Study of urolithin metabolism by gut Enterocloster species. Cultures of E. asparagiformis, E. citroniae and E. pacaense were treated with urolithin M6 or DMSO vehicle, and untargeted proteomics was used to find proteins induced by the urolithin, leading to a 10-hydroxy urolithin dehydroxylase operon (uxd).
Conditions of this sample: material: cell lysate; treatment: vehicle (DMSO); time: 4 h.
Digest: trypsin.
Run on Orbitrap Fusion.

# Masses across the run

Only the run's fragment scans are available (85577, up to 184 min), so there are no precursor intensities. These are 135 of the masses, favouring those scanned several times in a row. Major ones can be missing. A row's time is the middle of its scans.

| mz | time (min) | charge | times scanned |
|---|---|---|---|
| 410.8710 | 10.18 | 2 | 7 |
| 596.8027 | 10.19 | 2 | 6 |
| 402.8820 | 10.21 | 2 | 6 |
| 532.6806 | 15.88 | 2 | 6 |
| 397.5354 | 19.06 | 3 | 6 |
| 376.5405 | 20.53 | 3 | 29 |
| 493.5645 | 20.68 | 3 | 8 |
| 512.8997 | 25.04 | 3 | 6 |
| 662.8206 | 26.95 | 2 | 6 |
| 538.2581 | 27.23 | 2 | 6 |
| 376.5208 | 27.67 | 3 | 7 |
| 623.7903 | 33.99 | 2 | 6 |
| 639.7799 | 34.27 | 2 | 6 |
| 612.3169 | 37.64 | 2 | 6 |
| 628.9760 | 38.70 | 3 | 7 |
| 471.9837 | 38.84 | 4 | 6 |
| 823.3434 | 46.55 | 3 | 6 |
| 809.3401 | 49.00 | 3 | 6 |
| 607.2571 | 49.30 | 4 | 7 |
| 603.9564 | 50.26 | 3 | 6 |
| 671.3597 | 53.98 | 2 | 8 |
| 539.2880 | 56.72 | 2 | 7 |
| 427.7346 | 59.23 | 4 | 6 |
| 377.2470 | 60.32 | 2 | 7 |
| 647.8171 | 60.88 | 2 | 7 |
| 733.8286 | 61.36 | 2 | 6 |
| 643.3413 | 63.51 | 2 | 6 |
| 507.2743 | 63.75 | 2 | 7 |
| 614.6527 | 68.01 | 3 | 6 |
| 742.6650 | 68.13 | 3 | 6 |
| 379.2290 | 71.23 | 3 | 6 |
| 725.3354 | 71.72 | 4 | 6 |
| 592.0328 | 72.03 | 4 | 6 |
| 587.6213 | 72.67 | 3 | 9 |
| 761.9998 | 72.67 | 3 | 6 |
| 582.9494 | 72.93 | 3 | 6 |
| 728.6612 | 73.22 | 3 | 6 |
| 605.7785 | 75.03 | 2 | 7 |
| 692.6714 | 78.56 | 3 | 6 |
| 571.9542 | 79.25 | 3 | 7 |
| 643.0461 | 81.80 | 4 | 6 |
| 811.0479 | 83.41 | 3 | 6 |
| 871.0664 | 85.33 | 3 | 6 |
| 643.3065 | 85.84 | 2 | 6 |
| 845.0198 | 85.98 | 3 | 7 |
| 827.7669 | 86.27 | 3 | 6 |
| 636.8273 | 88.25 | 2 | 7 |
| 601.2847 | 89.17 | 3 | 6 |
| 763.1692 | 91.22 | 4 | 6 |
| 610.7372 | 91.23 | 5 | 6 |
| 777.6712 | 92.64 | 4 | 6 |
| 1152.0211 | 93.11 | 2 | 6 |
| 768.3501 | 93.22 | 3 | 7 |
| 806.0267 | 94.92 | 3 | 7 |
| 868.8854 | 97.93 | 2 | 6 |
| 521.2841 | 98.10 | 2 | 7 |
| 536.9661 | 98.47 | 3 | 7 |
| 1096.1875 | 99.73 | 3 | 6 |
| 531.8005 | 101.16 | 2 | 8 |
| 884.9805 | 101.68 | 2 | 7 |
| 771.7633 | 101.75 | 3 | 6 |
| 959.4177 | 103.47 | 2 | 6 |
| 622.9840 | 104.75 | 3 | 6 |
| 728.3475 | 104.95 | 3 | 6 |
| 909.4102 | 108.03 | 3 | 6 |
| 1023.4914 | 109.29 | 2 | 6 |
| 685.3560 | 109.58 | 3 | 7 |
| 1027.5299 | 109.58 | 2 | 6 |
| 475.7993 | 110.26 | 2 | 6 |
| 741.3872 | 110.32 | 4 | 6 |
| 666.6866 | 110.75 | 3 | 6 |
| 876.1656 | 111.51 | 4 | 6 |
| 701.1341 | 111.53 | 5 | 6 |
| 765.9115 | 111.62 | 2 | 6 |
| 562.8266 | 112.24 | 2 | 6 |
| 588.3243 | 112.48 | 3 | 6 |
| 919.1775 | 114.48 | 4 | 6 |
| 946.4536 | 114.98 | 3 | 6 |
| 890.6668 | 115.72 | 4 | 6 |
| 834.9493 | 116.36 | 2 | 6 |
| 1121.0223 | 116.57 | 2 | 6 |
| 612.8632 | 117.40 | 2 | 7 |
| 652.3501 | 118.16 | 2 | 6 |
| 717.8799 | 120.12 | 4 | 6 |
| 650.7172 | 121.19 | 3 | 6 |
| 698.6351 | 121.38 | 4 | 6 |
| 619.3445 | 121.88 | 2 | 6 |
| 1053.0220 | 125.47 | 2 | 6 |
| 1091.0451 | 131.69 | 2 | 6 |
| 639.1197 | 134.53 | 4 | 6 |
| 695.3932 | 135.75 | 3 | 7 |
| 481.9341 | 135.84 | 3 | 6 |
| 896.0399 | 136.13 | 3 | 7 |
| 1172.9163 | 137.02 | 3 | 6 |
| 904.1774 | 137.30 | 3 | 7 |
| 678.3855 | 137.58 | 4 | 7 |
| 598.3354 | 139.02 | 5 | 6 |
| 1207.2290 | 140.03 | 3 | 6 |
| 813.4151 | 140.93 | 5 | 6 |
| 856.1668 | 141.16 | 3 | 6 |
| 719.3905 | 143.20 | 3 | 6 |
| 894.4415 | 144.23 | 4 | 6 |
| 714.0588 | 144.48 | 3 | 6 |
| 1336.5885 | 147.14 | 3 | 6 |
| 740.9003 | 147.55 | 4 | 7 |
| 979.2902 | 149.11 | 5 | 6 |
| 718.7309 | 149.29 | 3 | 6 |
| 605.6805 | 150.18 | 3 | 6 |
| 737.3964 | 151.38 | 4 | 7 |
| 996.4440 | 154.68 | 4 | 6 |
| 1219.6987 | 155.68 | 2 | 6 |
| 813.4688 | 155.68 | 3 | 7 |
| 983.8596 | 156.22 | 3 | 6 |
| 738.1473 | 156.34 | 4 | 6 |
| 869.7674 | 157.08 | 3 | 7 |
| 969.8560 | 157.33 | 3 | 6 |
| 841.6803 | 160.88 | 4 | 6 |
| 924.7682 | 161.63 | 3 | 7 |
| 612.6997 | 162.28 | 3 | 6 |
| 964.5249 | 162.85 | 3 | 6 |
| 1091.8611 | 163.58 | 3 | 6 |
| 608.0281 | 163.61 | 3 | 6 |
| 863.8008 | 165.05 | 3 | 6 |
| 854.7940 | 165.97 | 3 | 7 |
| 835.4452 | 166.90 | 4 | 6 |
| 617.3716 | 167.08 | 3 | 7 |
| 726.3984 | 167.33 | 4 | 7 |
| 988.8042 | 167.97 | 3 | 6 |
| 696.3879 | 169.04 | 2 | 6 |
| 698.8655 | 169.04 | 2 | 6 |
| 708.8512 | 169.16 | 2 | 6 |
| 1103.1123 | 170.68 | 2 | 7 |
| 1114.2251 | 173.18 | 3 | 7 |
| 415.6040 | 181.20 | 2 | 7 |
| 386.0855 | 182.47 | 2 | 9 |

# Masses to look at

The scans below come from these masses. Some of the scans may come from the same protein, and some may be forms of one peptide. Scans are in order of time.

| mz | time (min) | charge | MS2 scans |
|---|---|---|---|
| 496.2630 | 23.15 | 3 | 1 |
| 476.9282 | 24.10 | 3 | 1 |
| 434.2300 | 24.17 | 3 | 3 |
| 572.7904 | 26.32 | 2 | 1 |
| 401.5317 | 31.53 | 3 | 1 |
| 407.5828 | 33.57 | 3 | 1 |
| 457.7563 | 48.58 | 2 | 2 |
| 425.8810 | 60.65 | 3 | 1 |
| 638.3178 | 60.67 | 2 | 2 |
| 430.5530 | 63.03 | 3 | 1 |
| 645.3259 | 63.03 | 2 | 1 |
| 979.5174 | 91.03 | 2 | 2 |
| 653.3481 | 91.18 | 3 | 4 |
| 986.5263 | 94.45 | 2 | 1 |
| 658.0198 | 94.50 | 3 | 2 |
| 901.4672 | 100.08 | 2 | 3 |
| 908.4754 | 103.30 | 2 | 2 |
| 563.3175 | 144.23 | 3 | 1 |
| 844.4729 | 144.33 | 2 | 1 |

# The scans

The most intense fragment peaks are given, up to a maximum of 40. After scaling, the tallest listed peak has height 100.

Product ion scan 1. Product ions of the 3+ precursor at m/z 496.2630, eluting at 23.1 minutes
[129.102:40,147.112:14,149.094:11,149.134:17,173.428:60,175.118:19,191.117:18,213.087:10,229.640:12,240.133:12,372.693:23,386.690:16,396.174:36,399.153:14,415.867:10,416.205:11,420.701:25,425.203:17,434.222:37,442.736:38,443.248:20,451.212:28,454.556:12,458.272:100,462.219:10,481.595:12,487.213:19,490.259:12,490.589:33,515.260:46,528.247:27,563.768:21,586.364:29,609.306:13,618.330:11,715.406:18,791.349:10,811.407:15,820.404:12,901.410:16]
Fragment annotation: 175.118 -> y1; 229.640 -> y4^2+; 386.690 -> b5^2+; 451.212 -> b6^2+; 458.272 -> y4; 490.259 -> parent-H2O^3+; 490.589 -> parent-NH3^3+; 515.260 -> b7^2+; 586.364 -> y5; 609.306 -> b4; 715.406 -> y6; 901.410 -> b6
Putative peptide: K(+58.01)REHYEKPSVR
Conf.: speculative

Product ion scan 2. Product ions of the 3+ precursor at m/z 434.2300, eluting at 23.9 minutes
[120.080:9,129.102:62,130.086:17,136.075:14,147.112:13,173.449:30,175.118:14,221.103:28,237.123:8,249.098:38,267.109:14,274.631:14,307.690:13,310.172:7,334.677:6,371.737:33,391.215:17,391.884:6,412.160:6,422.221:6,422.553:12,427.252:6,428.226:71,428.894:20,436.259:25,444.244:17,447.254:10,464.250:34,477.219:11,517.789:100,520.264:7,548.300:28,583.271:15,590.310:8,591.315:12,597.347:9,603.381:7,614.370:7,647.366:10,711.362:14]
Fragment annotation: 136.075 -> imm Y; 175.118 -> y1; 249.098 -> b2-H2O; 267.109 -> b2; 307.690 -> y5^2+; 371.737 -> y6^2+; 391.215 -> y9^3+; 412.160 -> b3-H2O; 427.252 -> y7-H2O^2+; 428.226 -> parent-H2O^3+; 436.259 -> y7^2+; 477.219 -> b8-NH3^2+; 517.789 -> y8^2+; 597.347 -> y5-NH3; 614.370 -> y5
Putative peptide: EHYEKPSVRR
Conf.: firm

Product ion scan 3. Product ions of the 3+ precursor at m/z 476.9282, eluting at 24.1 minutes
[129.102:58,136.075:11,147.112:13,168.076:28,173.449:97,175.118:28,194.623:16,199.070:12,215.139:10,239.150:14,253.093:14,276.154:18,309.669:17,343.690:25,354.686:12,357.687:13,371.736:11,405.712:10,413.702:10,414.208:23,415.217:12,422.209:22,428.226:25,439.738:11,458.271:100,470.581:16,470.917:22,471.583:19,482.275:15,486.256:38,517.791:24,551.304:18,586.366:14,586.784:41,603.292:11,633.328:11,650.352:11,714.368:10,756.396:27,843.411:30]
Fragment annotation: 136.075 -> imm Y; 175.118 -> y1; 276.154 -> b4^2+; 357.687 -> b5^2+; 422.209 -> b6^2+; 439.738 -> y7^2+; 458.271 -> y4; 486.256 -> b7^2+; 551.304 -> b4; 586.366 -> y5; 714.368 -> b5; 843.411 -> b6
Putative peptide: KREHYEKPSVR
Conf.: firm

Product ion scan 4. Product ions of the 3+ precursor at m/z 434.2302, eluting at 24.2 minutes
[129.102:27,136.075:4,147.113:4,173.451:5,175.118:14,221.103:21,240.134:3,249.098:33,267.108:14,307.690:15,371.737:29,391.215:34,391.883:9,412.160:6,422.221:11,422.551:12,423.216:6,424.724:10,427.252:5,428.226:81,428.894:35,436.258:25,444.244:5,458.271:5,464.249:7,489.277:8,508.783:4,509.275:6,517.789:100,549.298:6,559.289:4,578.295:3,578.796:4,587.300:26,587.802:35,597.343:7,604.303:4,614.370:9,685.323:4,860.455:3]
Same precursor as scan 2 and at about the same time. The peaks in common include that scan's b2, y1, y5, y5^2+, y6^2+, y7^2+, y8^2+ and y9^3+.
Fragment annotation: 136.075 -> imm Y; 175.118 -> y1; 249.098 -> b2-H2O; 267.108 -> b2; 307.690 -> y5^2+; 371.737 -> y6^2+; 391.215 -> y9^3+; 412.160 -> b3-H2O; 427.252 -> y7-H2O^2+; 428.226 -> parent-H2O^3+; 436.258 -> y7^2+; 508.783 -> y8-H2O^2+; 509.275 -> y8-NH3^2+; 517.789 -> y8^2+; 597.343 -> y5-NH3; 614.370 -> y5
Putative peptide: EHYEKPSVRR
Conf.: firm

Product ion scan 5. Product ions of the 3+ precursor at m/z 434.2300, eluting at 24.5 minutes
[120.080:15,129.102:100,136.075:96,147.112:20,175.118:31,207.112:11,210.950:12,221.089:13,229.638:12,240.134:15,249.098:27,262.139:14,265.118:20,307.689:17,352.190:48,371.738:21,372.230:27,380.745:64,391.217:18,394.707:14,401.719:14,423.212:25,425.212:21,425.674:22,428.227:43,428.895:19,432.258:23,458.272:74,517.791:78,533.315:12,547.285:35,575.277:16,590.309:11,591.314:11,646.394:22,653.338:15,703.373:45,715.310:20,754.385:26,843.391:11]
Same precursor as scan 2. Shared peaks include that scan's y1, y5^2+, y6^2+, y8^2+ and y9^3+.
Fragment annotation: 136.075 -> imm Y; 175.118 -> y1; 249.098 -> b2-H2O; 307.689 -> y5^2+; 371.738 -> y6^2+; 391.217 -> y9^3+; 428.227 -> parent-H2O^3+; 517.791 -> y8^2+
Putative peptide: EHYEKPSVRR
Conf.: fair

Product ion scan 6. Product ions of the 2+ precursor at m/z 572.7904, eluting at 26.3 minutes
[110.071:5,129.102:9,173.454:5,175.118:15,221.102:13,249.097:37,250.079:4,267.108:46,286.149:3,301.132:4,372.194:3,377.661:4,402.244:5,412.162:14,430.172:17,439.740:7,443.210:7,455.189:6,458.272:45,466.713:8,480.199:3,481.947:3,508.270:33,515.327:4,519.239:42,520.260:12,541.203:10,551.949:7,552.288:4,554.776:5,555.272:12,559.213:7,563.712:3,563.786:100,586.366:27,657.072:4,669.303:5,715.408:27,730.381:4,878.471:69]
Compared with scan 2, the neutral mass is about 156.10 Da lighter. Shared peaks include that scan's b2 and y1. Moved by the same mass, divided by the ion's charge: that scan's y5 to 458.272 (y4 here), y8^2+ to 439.740 (y7^2+ here).
Fragment annotation: 110.071 -> imm H; 175.118 -> y1; 249.097 -> b2-H2O; 267.108 -> b2; 412.162 -> b3-H2O; 430.172 -> b3; 439.740 -> y7^2+; 458.272 -> y4; 508.270 -> y8^2+; 541.203 -> b4-H2O; 559.213 -> b4; 563.786 -> parent-H2O^2+; 586.366 -> y5; 669.303 -> b5-H2O; 715.408 -> y6; 878.471 -> y7
Putative peptide: EHYEKPSVR
Conf.: firm

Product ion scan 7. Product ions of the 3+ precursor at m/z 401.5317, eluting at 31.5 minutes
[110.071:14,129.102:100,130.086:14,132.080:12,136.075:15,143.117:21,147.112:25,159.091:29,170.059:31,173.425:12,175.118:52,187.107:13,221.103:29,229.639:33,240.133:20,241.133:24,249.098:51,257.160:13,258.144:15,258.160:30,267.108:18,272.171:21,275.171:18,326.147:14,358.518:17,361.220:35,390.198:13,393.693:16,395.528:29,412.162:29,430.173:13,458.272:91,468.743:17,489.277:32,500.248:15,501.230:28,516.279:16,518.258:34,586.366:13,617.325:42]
Compared with scan 6, this peptide measures about 58.01 Da heavier. The peaks in common include scan 6's b2, b3, y1 and y4. Shifted by that mass, divided by the ion's charge: scan 6's y7^2+ to 468.743.
Fragment annotation: 110.071 -> imm H; 136.075 -> imm Y; 175.118 -> y1; 229.639 -> y4^2+; 249.098 -> b2-H2O; 257.160 -> y2-NH3; 267.108 -> b2; 358.518 -> y8^3+; 361.220 -> y3; 395.528 -> parent-H2O^3+; 412.162 -> b3-H2O; 430.173 -> b3; 458.272 -> y4; 468.743 -> y7^2+
Putative peptide: EHYEK(+58.01)PSVR
Conf.: tentative

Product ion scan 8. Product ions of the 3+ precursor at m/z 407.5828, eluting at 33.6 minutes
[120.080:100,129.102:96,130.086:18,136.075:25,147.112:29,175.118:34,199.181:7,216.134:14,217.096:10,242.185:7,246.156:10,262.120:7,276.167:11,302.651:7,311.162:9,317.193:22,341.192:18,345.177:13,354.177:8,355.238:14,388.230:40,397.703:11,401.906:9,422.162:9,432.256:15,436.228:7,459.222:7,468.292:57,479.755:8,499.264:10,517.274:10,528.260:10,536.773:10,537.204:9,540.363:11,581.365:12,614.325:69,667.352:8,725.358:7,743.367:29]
Fragment annotation: -
Putative peptide: unknown

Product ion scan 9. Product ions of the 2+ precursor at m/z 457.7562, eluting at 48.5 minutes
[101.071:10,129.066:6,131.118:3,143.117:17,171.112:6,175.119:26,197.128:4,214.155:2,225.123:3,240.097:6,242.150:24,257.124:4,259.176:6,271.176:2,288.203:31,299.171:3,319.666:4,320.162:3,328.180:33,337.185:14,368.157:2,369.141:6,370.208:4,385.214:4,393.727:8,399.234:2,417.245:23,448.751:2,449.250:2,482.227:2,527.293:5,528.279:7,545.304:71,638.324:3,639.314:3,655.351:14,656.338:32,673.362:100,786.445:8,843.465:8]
Fragment annotation: 101.071 -> a2; 129.066 -> b2; 143.117 -> GI-CO internal; 171.112 -> GI internal; 175.119 -> y1; 214.155 -> a3; 242.150 -> b3; 257.124 -> QQ internal; 271.176 -> y2-NH3; 288.203 -> y2; 299.171 -> GIQ internal; 328.180 -> y5-H2O^2+; 337.185 -> y5^2+; 370.208 -> b4; 385.214 -> y6-NH3^2+; 393.727 -> y6^2+; 399.234 -> y3-H2O; 417.245 -> y3; 448.751 -> parent-H2O^2+; 449.250 -> parent-H2O^2+ 13C; 527.293 -> y4-H2O; 528.279 -> y4-NH3; 545.304 -> y4; 655.351 -> y5-H2O; 656.338 -> y5-NH3; 673.362 -> y5; 786.445 -> y6; 843.465 -> y7
Putative peptide: AGIQQEIR
Conf.: firm

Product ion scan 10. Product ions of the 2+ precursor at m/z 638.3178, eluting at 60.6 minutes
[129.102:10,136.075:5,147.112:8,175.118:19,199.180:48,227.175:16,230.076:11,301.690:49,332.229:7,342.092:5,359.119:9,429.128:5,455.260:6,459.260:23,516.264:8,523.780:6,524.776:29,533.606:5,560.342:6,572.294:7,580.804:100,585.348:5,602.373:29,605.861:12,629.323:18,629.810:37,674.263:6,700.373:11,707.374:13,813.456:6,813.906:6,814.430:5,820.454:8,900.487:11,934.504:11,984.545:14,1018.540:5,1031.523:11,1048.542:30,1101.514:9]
Fragment annotation: 175.118 -> y1; 230.076 -> b2; 301.690 -> y5^2+; 342.092 -> b3-NH3; 359.119 -> b3; 429.128 -> b4-NH3; 459.260 -> y8^2+; 523.780 -> y9^2+; 572.294 -> y10-NH3^2+; 580.804 -> y10^2+; 585.348 -> y5-NH3; 602.373 -> y5; 674.263 -> b6; 700.373 -> y6-NH3; 813.456 -> y7-NH3; 900.487 -> y8-NH3; 1101.514 -> b10
Putative peptide: DNESLDSALRR
Conf.: firm
Further peaks fit a co-eluting peptide: LINNIM(+15.99)LDGKK/2 at m/z 637.86, with 147.112 -> y1; 227.175 -> b2; 332.229 -> y3; 455.260 -> b4; 560.342 -> y5; 707.374 -> y6; 820.454 -> y7; 934.504 -> y8; 1048.542 -> y9

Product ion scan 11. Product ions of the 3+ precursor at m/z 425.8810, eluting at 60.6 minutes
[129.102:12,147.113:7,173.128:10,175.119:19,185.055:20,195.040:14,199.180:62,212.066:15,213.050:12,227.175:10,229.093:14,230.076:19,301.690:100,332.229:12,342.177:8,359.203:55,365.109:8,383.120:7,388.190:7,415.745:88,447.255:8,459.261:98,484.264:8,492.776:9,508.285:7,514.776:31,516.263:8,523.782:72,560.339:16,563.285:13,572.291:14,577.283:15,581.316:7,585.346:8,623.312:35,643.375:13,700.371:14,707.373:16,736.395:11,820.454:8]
Same neutral mass as scan 10, at another charge and at about the same time. Shared peaks include that scan's b2, y1, y5^2+, y8^2+ and y9^2+.
Fragment annotation: 175.119 -> y1; 212.066 -> b2-H2O; 213.050 -> b2-NH3; 230.076 -> b2; 301.690 -> y5^2+; 359.203 -> y6^2+; 415.745 -> y7^2+; 459.261 -> y8^2+; 514.776 -> y9-H2O^2+; 523.782 -> y9^2+; 572.291 -> y10-NH3^2+; 585.346 -> y5-NH3; 700.371 -> y6-NH3
Putative peptide: DNESLDSALRR
Conf.: firm
Further peaks fit a co-eluting peptide: LINNIM(+15.99)LDGKK/3 at m/z 425.58, with 147.113 -> y1; 227.175 -> b2; 332.229 -> y3; 447.255 -> y4; 560.339 -> y5; 707.373 -> y6; 820.454 -> y7

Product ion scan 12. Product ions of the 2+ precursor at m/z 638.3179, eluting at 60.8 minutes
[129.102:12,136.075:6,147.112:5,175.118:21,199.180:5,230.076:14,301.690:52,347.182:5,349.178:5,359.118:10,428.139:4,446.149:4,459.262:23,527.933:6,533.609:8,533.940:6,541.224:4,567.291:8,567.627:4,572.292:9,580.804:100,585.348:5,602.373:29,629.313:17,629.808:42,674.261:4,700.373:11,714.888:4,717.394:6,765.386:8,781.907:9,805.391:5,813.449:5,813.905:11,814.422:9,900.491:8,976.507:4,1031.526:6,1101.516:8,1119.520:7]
Same neutral mass as scan 11, at another charge and at about the same time. The peaks in common include scan 11's b2, y1, y5^2+ and y8^2+.
Fragment annotation: 175.118 -> y1; 230.076 -> b2; 301.690 -> y5^2+; 359.118 -> b3; 428.139 -> b4-H2O; 446.149 -> b4; 459.262 -> y8^2+; 541.224 -> b5-H2O; 572.292 -> y10-NH3^2+; 580.804 -> y10^2+; 585.348 -> y5-NH3; 602.373 -> y5; 629.313 -> parent-H2O^2+; 629.808 -> parent-NH3^2+; 674.261 -> b6; 700.373 -> y6-NH3; 717.394 -> y6; 813.449 -> y7-NH3; 900.491 -> y8-NH3; 1101.516 -> b10
Putative peptide: DNESLDSALRR
Conf.: firm

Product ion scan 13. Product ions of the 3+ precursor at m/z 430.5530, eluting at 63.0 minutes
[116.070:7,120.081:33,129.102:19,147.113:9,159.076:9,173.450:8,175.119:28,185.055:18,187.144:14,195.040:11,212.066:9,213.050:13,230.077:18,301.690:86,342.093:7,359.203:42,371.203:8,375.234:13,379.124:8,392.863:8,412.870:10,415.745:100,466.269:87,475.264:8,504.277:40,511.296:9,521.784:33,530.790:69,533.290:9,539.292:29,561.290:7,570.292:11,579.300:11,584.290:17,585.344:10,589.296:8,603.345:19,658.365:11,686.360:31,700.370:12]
Fragment annotation: 159.076 -> SA internal; 175.119 -> y1; 212.066 -> b2-H2O; 213.050 -> b2-NH3; 230.077 -> b2; 301.690 -> y5^2+; 342.093 -> b3-NH3; 359.203 -> y6^2+; 415.745 -> y7^2+; 466.269 -> y8^2+; 521.784 -> y9-H2O^2+; 530.790 -> y9^2+; 579.300 -> y10-NH3^2+; 585.344 -> y5-NH3; 700.370 -> y6-NH3
Putative peptide: DNETLDSALRR
Conf.: firm

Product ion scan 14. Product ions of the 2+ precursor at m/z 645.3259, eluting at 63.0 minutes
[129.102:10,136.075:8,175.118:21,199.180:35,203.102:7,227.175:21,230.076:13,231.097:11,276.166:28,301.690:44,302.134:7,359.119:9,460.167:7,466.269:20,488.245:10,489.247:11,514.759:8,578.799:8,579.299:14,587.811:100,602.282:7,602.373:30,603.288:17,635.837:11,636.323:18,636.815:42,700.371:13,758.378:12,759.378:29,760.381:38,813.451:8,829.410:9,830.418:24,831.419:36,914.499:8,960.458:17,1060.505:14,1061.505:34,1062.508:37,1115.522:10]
Same neutral mass as scan 13, at another charge and at about the same time. Shared peaks include scan 13's b2, y1, y5^2+ and y8^2+.
Fragment annotation: 175.118 -> y1; 203.102 -> ET-CO internal; 230.076 -> b2; 231.097 -> ET internal; 301.690 -> y5^2+; 359.119 -> b3; 460.167 -> b4; 466.269 -> y8^2+; 579.299 -> y10-NH3^2+; 587.811 -> y10^2+; 602.373 -> y5; 636.323 -> parent-H2O^2+; 636.815 -> parent-NH3^2+; 700.371 -> y6-NH3; 813.451 -> y7-NH3; 914.499 -> y8-NH3; 1115.522 -> b10
Putative peptide: DNETLDSALRR
Conf.: firm

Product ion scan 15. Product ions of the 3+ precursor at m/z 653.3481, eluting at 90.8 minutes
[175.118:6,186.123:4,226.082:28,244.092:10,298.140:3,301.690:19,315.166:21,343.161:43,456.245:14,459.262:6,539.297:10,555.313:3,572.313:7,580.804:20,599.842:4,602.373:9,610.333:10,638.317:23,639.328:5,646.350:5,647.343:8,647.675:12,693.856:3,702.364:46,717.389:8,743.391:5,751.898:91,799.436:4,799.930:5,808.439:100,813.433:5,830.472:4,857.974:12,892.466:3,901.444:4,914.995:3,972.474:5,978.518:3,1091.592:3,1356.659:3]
Relative to scan 12, the neutral mass is about 682.40 Da heavier. The peaks in common include scan 12's y1, y5, y5^2+, y8^2+ and y10^2+. Moved by the same mass: that scan's b6 to 1356.659 (b12 here).
Fragment annotation: 175.118 -> y1; 226.082 -> b2-H2O; 244.092 -> b2; 301.690 -> y5^2+; 315.166 -> a3; 343.161 -> b3; 456.245 -> b4; 459.262 -> y8^2+; 539.297 -> y14^3+; 555.313 -> b5; 580.804 -> y10^2+; 602.373 -> y5; 610.333 -> y16^3+; 638.317 -> y11^2+; 647.343 -> parent-H2O^3+; 647.675 -> parent-NH3^3+; 693.856 -> y12-NH3^2+; 702.364 -> y12^2+; 743.391 -> y13-NH3^2+; 751.898 -> y13^2+; 799.436 -> y14-H2O^2+; 799.930 -> y14-NH3^2+; 808.439 -> y14^2+; 857.974 -> y15^2+; 892.466 -> b16^2+; 914.995 -> y16^2+; 1356.659 -> b12
Putative peptide: (+42.01)-SNVIVKDNESLDSALRR
Conf.: firm

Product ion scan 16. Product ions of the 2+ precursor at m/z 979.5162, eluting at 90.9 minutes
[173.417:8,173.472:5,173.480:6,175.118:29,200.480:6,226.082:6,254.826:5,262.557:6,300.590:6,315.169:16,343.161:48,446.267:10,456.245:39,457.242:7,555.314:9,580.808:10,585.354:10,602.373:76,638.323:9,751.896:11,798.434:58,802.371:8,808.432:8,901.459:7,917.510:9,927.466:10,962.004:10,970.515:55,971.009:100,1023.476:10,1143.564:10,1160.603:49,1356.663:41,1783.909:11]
The same neutral mass as scan 15, in a different charge state and at about the same time. The peaks in common include scan 15's b5, b12, y1, y5, y10^2+, y11^2+, y13^2+ and y14^2+.
Fragment annotation: 175.118 -> y1; 226.082 -> b2-H2O; 315.169 -> a3; 343.161 -> b3; 456.245 -> b4; 457.242 -> VKDN internal; 555.314 -> b5; 580.808 -> y10^2+; 585.354 -> y5-NH3; 602.373 -> y5; 638.323 -> y11^2+; 751.896 -> y13^2+; 798.434 -> b7; 808.432 -> y14^2+; 917.510 -> y8; 970.515 -> parent-H2O^2+; 971.009 -> parent-NH3^2+; 1143.564 -> y10-NH3; 1160.603 -> y10; 1356.663 -> b12; 1783.909 -> b16
Putative peptide: (+42.01)-SNVIVKDNESLDSALRR
Conf.: firm

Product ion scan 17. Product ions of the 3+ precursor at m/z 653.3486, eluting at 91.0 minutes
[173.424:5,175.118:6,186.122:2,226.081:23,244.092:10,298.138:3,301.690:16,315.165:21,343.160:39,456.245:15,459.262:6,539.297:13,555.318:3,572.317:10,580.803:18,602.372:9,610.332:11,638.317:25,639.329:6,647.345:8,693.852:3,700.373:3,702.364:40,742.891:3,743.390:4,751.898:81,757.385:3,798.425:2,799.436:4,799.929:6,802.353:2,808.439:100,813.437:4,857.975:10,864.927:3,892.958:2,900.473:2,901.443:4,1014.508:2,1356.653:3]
The same precursor as scan 15 and at about the same time. The peaks in common include scan 15's y10^2+, y11^2+, y12^2+, y13^2+, y14^2+, y14^3+, y15^2+ and y16^3+.
Fragment annotation: 175.118 -> y1; 226.081 -> b2-H2O; 244.092 -> b2; 301.690 -> y5^2+; 315.165 -> a3; 343.160 -> b3; 456.245 -> b4; 459.262 -> y8^2+; 539.297 -> y14^3+; 555.318 -> b5; 572.317 -> y15^3+; 580.803 -> y10^2+; 602.372 -> y5; 610.332 -> y16^3+; 638.317 -> y11^2+; 647.345 -> parent-H2O^3+; 693.852 -> y12-NH3^2+; 700.373 -> y6-NH3; 702.364 -> y12^2+; 742.891 -> y13-H2O^2+; 743.390 -> y13-NH3^2+; 751.898 -> y13^2+; 799.436 -> y14-H2O^2+; 799.929 -> y14-NH3^2+; 808.439 -> y14^2+; 857.975 -> y15^2+; 1356.653 -> b12
Putative peptide: (+42.01)-SNVIVKDNESLDSALRR
Conf.: firm

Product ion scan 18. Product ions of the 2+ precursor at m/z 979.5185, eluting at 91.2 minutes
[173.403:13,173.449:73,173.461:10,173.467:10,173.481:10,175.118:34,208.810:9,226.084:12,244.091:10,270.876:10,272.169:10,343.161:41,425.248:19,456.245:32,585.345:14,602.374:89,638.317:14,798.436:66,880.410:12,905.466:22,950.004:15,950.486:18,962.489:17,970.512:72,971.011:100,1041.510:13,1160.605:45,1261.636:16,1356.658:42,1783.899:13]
The same neutral mass as scan 15, at another charge and at about the same time. Recurring here: scan 15's b2, b3, b4, b12, y1, y5 and y11^2+.
Fragment annotation: 175.118 -> y1; 226.084 -> b2-H2O; 244.091 -> b2; 343.161 -> b3; 456.245 -> b4; 585.345 -> y5-NH3; 602.374 -> y5; 638.317 -> y11^2+; 798.436 -> b7; 970.512 -> parent-H2O^2+; 971.011 -> parent-NH3^2+; 1041.510 -> b9; 1160.605 -> y10; 1356.658 -> b12; 1783.899 -> b16
Putative peptide: (+42.01)-SNVIVKDNESLDSALRR
Conf.: firm

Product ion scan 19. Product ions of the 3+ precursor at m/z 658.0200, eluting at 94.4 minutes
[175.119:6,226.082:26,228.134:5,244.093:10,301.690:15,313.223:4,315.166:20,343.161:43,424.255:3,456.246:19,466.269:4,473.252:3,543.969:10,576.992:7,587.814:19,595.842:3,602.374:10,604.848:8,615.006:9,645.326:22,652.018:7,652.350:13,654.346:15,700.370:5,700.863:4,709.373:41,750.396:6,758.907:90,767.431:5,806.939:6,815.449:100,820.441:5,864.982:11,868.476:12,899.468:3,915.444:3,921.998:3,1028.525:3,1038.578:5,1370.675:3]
Relative to scan 14, the neutral mass is about 682.40 Da heavier. Recurring here: that scan's y1, y5, y5^2+, y8^2+ and y10^2+.
Fragment annotation: 175.119 -> y1; 226.082 -> b2-H2O; 244.093 -> b2; 301.690 -> y5^2+; 315.166 -> a3; 343.161 -> b3; 456.246 -> b4; 466.269 -> y8^2+; 543.969 -> y14^3+; 576.992 -> y15^3+; 587.814 -> y10^2+; 602.374 -> y5; 615.006 -> y16^3+; 645.326 -> y11^2+; 652.018 -> parent-H2O^3+; 652.350 -> parent-NH3^3+; 700.370 -> y6-NH3; 700.863 -> y12-NH3^2+; 709.373 -> y12^2+; 750.396 -> y13-NH3^2+; 758.907 -> y13^2+; 806.939 -> y14-NH3^2+; 815.449 -> y14^2+; 864.982 -> y15^2+; 899.468 -> b16^2+; 921.998 -> y16^2+; 1370.675 -> b12
Putative peptide: (+42.01)-SNVIVKDNETLDSALRR
Conf.: firm

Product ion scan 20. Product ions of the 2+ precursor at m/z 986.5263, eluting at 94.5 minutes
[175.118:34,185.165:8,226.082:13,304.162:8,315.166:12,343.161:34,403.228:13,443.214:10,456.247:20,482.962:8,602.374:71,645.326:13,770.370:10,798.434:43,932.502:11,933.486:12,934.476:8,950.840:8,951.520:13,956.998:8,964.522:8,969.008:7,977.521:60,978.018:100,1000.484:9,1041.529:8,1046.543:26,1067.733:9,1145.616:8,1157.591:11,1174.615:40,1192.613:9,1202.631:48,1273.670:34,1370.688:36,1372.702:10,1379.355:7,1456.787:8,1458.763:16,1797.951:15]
Same neutral mass as scan 19, in a different charge state and at about the same time. Shared peaks include that scan's b3, b4, b12, y1, y5 and y11^2+.
Fragment annotation: 175.118 -> y1; 226.082 -> b2-H2O; 315.166 -> a3; 343.161 -> b3; 456.247 -> b4; 602.374 -> y5; 645.326 -> y11^2+; 798.434 -> b7; 977.521 -> parent-H2O^2+; 978.018 -> parent-NH3^2+; 1041.529 -> b9; 1157.591 -> y10-NH3; 1174.615 -> y10; 1370.688 -> b12; 1797.951 -> b16
Putative peptide: (+42.01)-SNVIVKDNETLDSALRR
Conf.: good

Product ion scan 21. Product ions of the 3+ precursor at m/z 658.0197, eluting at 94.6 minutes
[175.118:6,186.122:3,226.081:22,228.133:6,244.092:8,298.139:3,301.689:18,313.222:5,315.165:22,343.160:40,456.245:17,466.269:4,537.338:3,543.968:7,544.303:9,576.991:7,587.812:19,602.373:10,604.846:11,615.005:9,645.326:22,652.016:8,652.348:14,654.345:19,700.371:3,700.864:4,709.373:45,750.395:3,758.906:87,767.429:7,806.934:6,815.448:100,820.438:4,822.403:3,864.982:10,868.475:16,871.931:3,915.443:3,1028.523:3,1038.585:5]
The same neutral mass as scan 20, in a different charge state and at about the same time. Shared peaks include scan 20's b3, b4, y1, y5 and y11^2+.
Fragment annotation: 175.118 -> y1; 226.081 -> b2-H2O; 244.092 -> b2; 301.689 -> y5^2+; 315.165 -> a3; 343.160 -> b3; 456.245 -> b4; 466.269 -> y8^2+; 543.968 -> y14^3+; 544.303 -> y14^3+ 13C; 576.991 -> y15^3+; 587.812 -> y10^2+; 602.373 -> y5; 615.005 -> y16^3+; 645.326 -> y11^2+; 652.016 -> parent-H2O^3+; 652.348 -> parent-NH3^3+; 700.371 -> y6-NH3; 700.864 -> y12-NH3^2+; 709.373 -> y12^2+; 750.395 -> y13-NH3^2+; 758.906 -> y13^2+; 806.934 -> y14-NH3^2+; 815.448 -> y14^2+; 864.982 -> y15^2+
Putative peptide: (+42.01)-SNVIVKDNETLDSALRR
Conf.: firm

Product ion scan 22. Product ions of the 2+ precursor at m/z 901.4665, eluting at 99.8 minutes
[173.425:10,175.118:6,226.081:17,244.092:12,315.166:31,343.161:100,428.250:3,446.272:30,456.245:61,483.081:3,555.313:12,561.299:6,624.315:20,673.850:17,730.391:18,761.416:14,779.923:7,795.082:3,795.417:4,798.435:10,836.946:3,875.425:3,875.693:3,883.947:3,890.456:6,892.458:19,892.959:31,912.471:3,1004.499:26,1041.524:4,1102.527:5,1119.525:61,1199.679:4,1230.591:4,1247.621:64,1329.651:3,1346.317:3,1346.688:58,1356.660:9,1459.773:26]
Compared with scan 16, this peptide measures about 156.10 Da lighter. The peaks in common include that scan's b3, b4, b5, b7, b12 and y1. Moved by the same mass, divided by the ion's charge: that scan's y5 to 446.272 (y4 here), y8 to 761.416 (y7 here), y10 to 1004.499 (y9 here), y13^2+ to 673.850 (y12^2+ here), y14^2+ to 730.391 (y13^2+ here).
Fragment annotation: 175.118 -> y1; 226.081 -> b2-H2O; 244.092 -> b2; 315.166 -> a3; 343.161 -> b3; 428.250 -> a4; 446.272 -> y4; 456.245 -> b4; 555.313 -> b5; 561.299 -> y5; 624.315 -> y11^2+; 673.850 -> y12^2+; 730.391 -> y13^2+; 761.416 -> y7; 779.923 -> y14^2+; 798.435 -> b7; 836.946 -> y15^2+; 890.456 -> y8; 892.458 -> parent-H2O^2+; 892.959 -> parent-NH3^2+; 912.471 -> b8; 1004.499 -> y9; 1041.524 -> b9; 1119.525 -> y10; 1230.591 -> y11-NH3; 1247.621 -> y11; 1329.651 -> y12-NH3; 1346.688 -> y12; 1356.660 -> b12; 1459.773 -> y13
Putative peptide: (+42.01)-SNVIVKDNESLDSALR
Conf.: firm

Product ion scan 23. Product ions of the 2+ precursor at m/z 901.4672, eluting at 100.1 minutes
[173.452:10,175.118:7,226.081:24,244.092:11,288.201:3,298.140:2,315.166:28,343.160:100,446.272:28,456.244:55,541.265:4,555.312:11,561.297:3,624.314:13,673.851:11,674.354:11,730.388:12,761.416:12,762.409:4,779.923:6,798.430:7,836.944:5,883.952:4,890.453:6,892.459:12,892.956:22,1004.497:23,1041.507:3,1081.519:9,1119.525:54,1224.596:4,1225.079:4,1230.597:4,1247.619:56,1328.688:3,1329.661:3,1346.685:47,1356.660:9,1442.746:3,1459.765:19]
The same precursor as scan 22 and at about the same time. Recurring here: that scan's y11, y11^2+, y12, y12^2+, y13, y13^2+, y14^2+ and y15^2+.
Fragment annotation: 175.118 -> y1; 226.081 -> b2-H2O; 244.092 -> b2; 288.201 -> y2; 315.166 -> a3; 343.160 -> b3; 446.272 -> y4; 456.244 -> b4; 555.312 -> b5; 561.297 -> y5; 624.314 -> y11^2+; 673.851 -> y12^2+; 674.354 -> y12^2+ 13C; 730.388 -> y13^2+; 761.416 -> y7; 779.923 -> y14^2+; 798.430 -> b7; 836.944 -> y15^2+; 890.453 -> y8; 892.459 -> parent-H2O^2+; 892.956 -> parent-NH3^2+; 1004.497 -> y9; 1119.525 -> y10; 1224.596 -> b11-NH3; 1230.597 -> y11-NH3; 1247.619 -> y11; 1329.661 -> y12-NH3; 1346.685 -> y12; 1356.660 -> b12; 1442.746 -> y13-NH3; 1459.765 -> y13
Putative peptide: (+42.01)-SNVIVKDNESLDSALR
Conf.: firm

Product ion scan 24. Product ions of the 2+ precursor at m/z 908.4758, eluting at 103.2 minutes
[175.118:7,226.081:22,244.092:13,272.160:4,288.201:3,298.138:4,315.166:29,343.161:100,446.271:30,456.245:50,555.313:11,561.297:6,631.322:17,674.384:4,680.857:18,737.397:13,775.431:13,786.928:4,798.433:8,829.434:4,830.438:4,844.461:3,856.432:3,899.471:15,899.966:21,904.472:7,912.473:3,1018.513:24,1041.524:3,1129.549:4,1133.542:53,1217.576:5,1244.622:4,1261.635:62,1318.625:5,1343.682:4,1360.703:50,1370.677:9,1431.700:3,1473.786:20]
Relative to scan 21, the neutral mass is about 156.10 Da lighter. Shared peaks include scan 21's b2, b3, b4 and y1. Moved by the same mass, divided by the ion's charge: that scan's y5 to 446.271 (y4 here), y12^2+ to 631.322 (y11^2+ here), y13^2+ to 680.857 (y12^2+ here), y14^2+ to 737.397 (y13^2+ here), y15^2+ to 786.928 (y14^2+ here).
Fragment annotation: 175.118 -> y1; 226.081 -> b2-H2O; 244.092 -> b2; 272.160 -> SAL internal; 288.201 -> y2; 315.166 -> a3; 343.161 -> b3; 446.271 -> y4; 456.245 -> b4; 555.313 -> b5; 561.297 -> y5; 631.322 -> y11^2+; 674.384 -> y6; 680.857 -> y12^2+; 737.397 -> y13^2+; 775.431 -> y7; 786.928 -> y14^2+; 798.433 -> b7; 899.471 -> parent-H2O^2+; 899.966 -> parent-NH3^2+; 904.472 -> y8; 912.473 -> b8; 1018.513 -> y9; 1041.524 -> b9; 1133.542 -> y10; 1261.635 -> y11; 1343.682 -> y12-NH3; 1360.703 -> y12; 1370.677 -> b12; 1473.786 -> y13
Putative peptide: (+42.01)-SNVIVKDNETLDSALR
Conf.: firm

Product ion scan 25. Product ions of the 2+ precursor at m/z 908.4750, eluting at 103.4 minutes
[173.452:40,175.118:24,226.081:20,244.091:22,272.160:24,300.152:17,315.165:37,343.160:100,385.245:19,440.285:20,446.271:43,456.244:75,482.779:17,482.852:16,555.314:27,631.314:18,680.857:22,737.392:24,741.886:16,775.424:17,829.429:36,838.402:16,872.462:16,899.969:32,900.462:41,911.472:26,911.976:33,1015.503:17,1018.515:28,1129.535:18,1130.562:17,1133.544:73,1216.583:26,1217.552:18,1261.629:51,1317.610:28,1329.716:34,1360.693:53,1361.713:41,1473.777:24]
The same precursor as scan 24 and at about the same time. The peaks in common include that scan's y9, y10, y11, y11^2+, y12, y12^2+, y13 and y13^2+.
Fragment annotation: 175.118 -> y1; 226.081 -> b2-H2O; 244.091 -> b2; 315.165 -> a3; 343.160 -> b3; 446.271 -> y4; 456.244 -> b4; 555.314 -> b5; 631.314 -> y11^2+; 680.857 -> y12^2+; 737.392 -> y13^2+; 775.424 -> y7; 899.969 -> parent-NH3^2+; 1018.515 -> y9; 1133.544 -> y10; 1261.629 -> y11; 1360.693 -> y12; 1473.777 -> y13
Putative peptide: (+42.01)-SNVIVKDNETLDSALR
Conf.: firm
Further peaks fit a co-eluting peptide: TIGILTSGGDAPGMNAAIR/2 at m/z 907.97, with 272.160 -> b3; 385.245 -> b4; 829.429 -> y8; 900.462 -> y9; 1129.535 -> y12; 1317.610 -> y14

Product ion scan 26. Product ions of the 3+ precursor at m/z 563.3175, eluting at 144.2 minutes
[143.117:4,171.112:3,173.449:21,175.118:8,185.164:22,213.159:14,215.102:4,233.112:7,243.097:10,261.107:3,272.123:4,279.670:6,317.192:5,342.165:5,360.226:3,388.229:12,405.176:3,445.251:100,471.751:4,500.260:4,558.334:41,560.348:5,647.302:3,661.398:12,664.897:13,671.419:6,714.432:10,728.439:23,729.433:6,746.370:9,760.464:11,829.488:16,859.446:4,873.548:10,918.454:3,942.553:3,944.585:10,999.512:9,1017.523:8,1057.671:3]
Fragment annotation: 143.117 -> GL-CO internal; 171.112 -> GL internal; 175.118 -> y1; 185.164 -> a2; 213.159 -> b2; 279.670 -> y6^2+; 317.192 -> y3; 360.226 -> b3; 388.229 -> y4; 405.176 -> FAAD internal; 445.251 -> y5; 558.334 -> y6; 671.419 -> y7; 728.439 -> y8; 746.370 -> b7; 829.488 -> y9; 859.446 -> b8; 999.512 -> b10-H2O; 1017.523 -> b10
Putative peptide: VLFAADELTGLIGAAAR
Conf.: firm

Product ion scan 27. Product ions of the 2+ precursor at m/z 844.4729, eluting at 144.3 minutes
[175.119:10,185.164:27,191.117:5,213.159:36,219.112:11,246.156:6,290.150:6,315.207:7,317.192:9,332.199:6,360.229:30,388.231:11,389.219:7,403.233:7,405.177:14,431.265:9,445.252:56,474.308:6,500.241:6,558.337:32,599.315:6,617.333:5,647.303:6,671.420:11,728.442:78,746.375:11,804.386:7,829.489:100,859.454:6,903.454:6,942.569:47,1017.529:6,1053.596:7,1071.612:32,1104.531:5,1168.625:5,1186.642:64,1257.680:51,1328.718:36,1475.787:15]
The same neutral mass as scan 26, at another charge and at about the same time. Shared peaks include scan 26's y1, y3, y4, y5, y6, y7, y8 and y9.
Fragment annotation: 175.119 -> y1; 185.164 -> a2; 191.117 -> FA-CO internal; 213.159 -> b2; 219.112 -> FA internal; 246.156 -> y2; 290.150 -> FAA internal; 317.192 -> y3; 332.199 -> LFA internal; 360.229 -> b3; 388.231 -> y4; 403.233 -> LFAA internal; 405.177 -> FAAD internal; 431.265 -> b4; 445.252 -> y5; 558.337 -> y6; 599.315 -> b6-H2O; 617.333 -> b6; 671.420 -> y7; 728.442 -> y8; 746.375 -> b7; 829.489 -> y9; 859.454 -> b8; 942.569 -> y10; 1017.529 -> b10; 1053.596 -> y11-H2O; 1071.612 -> y11; 1168.625 -> y12-H2O; 1186.642 -> y12; 1257.680 -> y13; 1328.718 -> y14; 1475.787 -> y15
Putative peptide: VLFAADELTGLIGAAAR
Conf.: firm

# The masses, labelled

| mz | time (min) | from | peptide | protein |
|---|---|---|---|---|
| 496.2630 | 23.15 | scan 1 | K(+58.01)REHYEKPSVR (only a guess) | rpsU, if the peptide is right |
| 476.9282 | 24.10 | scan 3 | KREHYEKPSVR | rpsU |
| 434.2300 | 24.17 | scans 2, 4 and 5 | EHYEKPSVRR | rpsU |
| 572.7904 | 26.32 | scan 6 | EHYEKPSVR | rpsU |
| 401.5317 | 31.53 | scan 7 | EHYEK(+58.01)PSVR (uncertain) | rpsU, if the peptide is right |
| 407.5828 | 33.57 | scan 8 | no label | - |
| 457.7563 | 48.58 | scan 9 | AGIQQEIR | rpsU |
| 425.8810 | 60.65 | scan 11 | DNESLDSALRR | rpsU |
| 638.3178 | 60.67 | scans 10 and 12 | DNESLDSALRR | rpsU |
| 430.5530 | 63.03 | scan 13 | DNETLDSALRR | a variant or close relative of rpsU |
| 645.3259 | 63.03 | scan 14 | DNETLDSALRR | a variant or close relative of rpsU |
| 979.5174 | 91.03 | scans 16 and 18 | (+42.01)-SNVIVKDNESLDSALRR | rpsU |
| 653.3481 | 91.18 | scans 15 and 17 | (+42.01)-SNVIVKDNESLDSALRR | rpsU |
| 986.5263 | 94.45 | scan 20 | (+42.01)-SNVIVKDNETLDSALRR | a variant or close relative of rpsU |
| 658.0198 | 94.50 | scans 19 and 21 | (+42.01)-SNVIVKDNETLDSALRR | a variant or close relative of rpsU |
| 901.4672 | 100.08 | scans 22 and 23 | (+42.01)-SNVIVKDNESLDSALR | rpsU |
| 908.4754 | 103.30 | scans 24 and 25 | (+42.01)-SNVIVKDNETLDSALR | a variant or close relative of rpsU |
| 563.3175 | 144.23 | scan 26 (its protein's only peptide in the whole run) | VLFAADELTGLIGAAAR | HDIG domain protein (C0D1D2) (rests on one peptide) |
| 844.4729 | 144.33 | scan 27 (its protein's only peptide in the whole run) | VLFAADELTGLIGAAAR | HDIG domain protein (C0D1D2) (rests on one peptide) |

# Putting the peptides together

- Scans 2, 3, 4, 6, 9, 10, 11, 12, 13, 14, 15, 16, 17, 18, 19, 20, 21, 22, 23, 24 and 25: 10 peptides of Small ribosomal subunit protein bS21 (rpsU, A0AA41K786, Enterocloster citroniae) or of its close relatives. Scans 1, 5 and 7 may belong here too.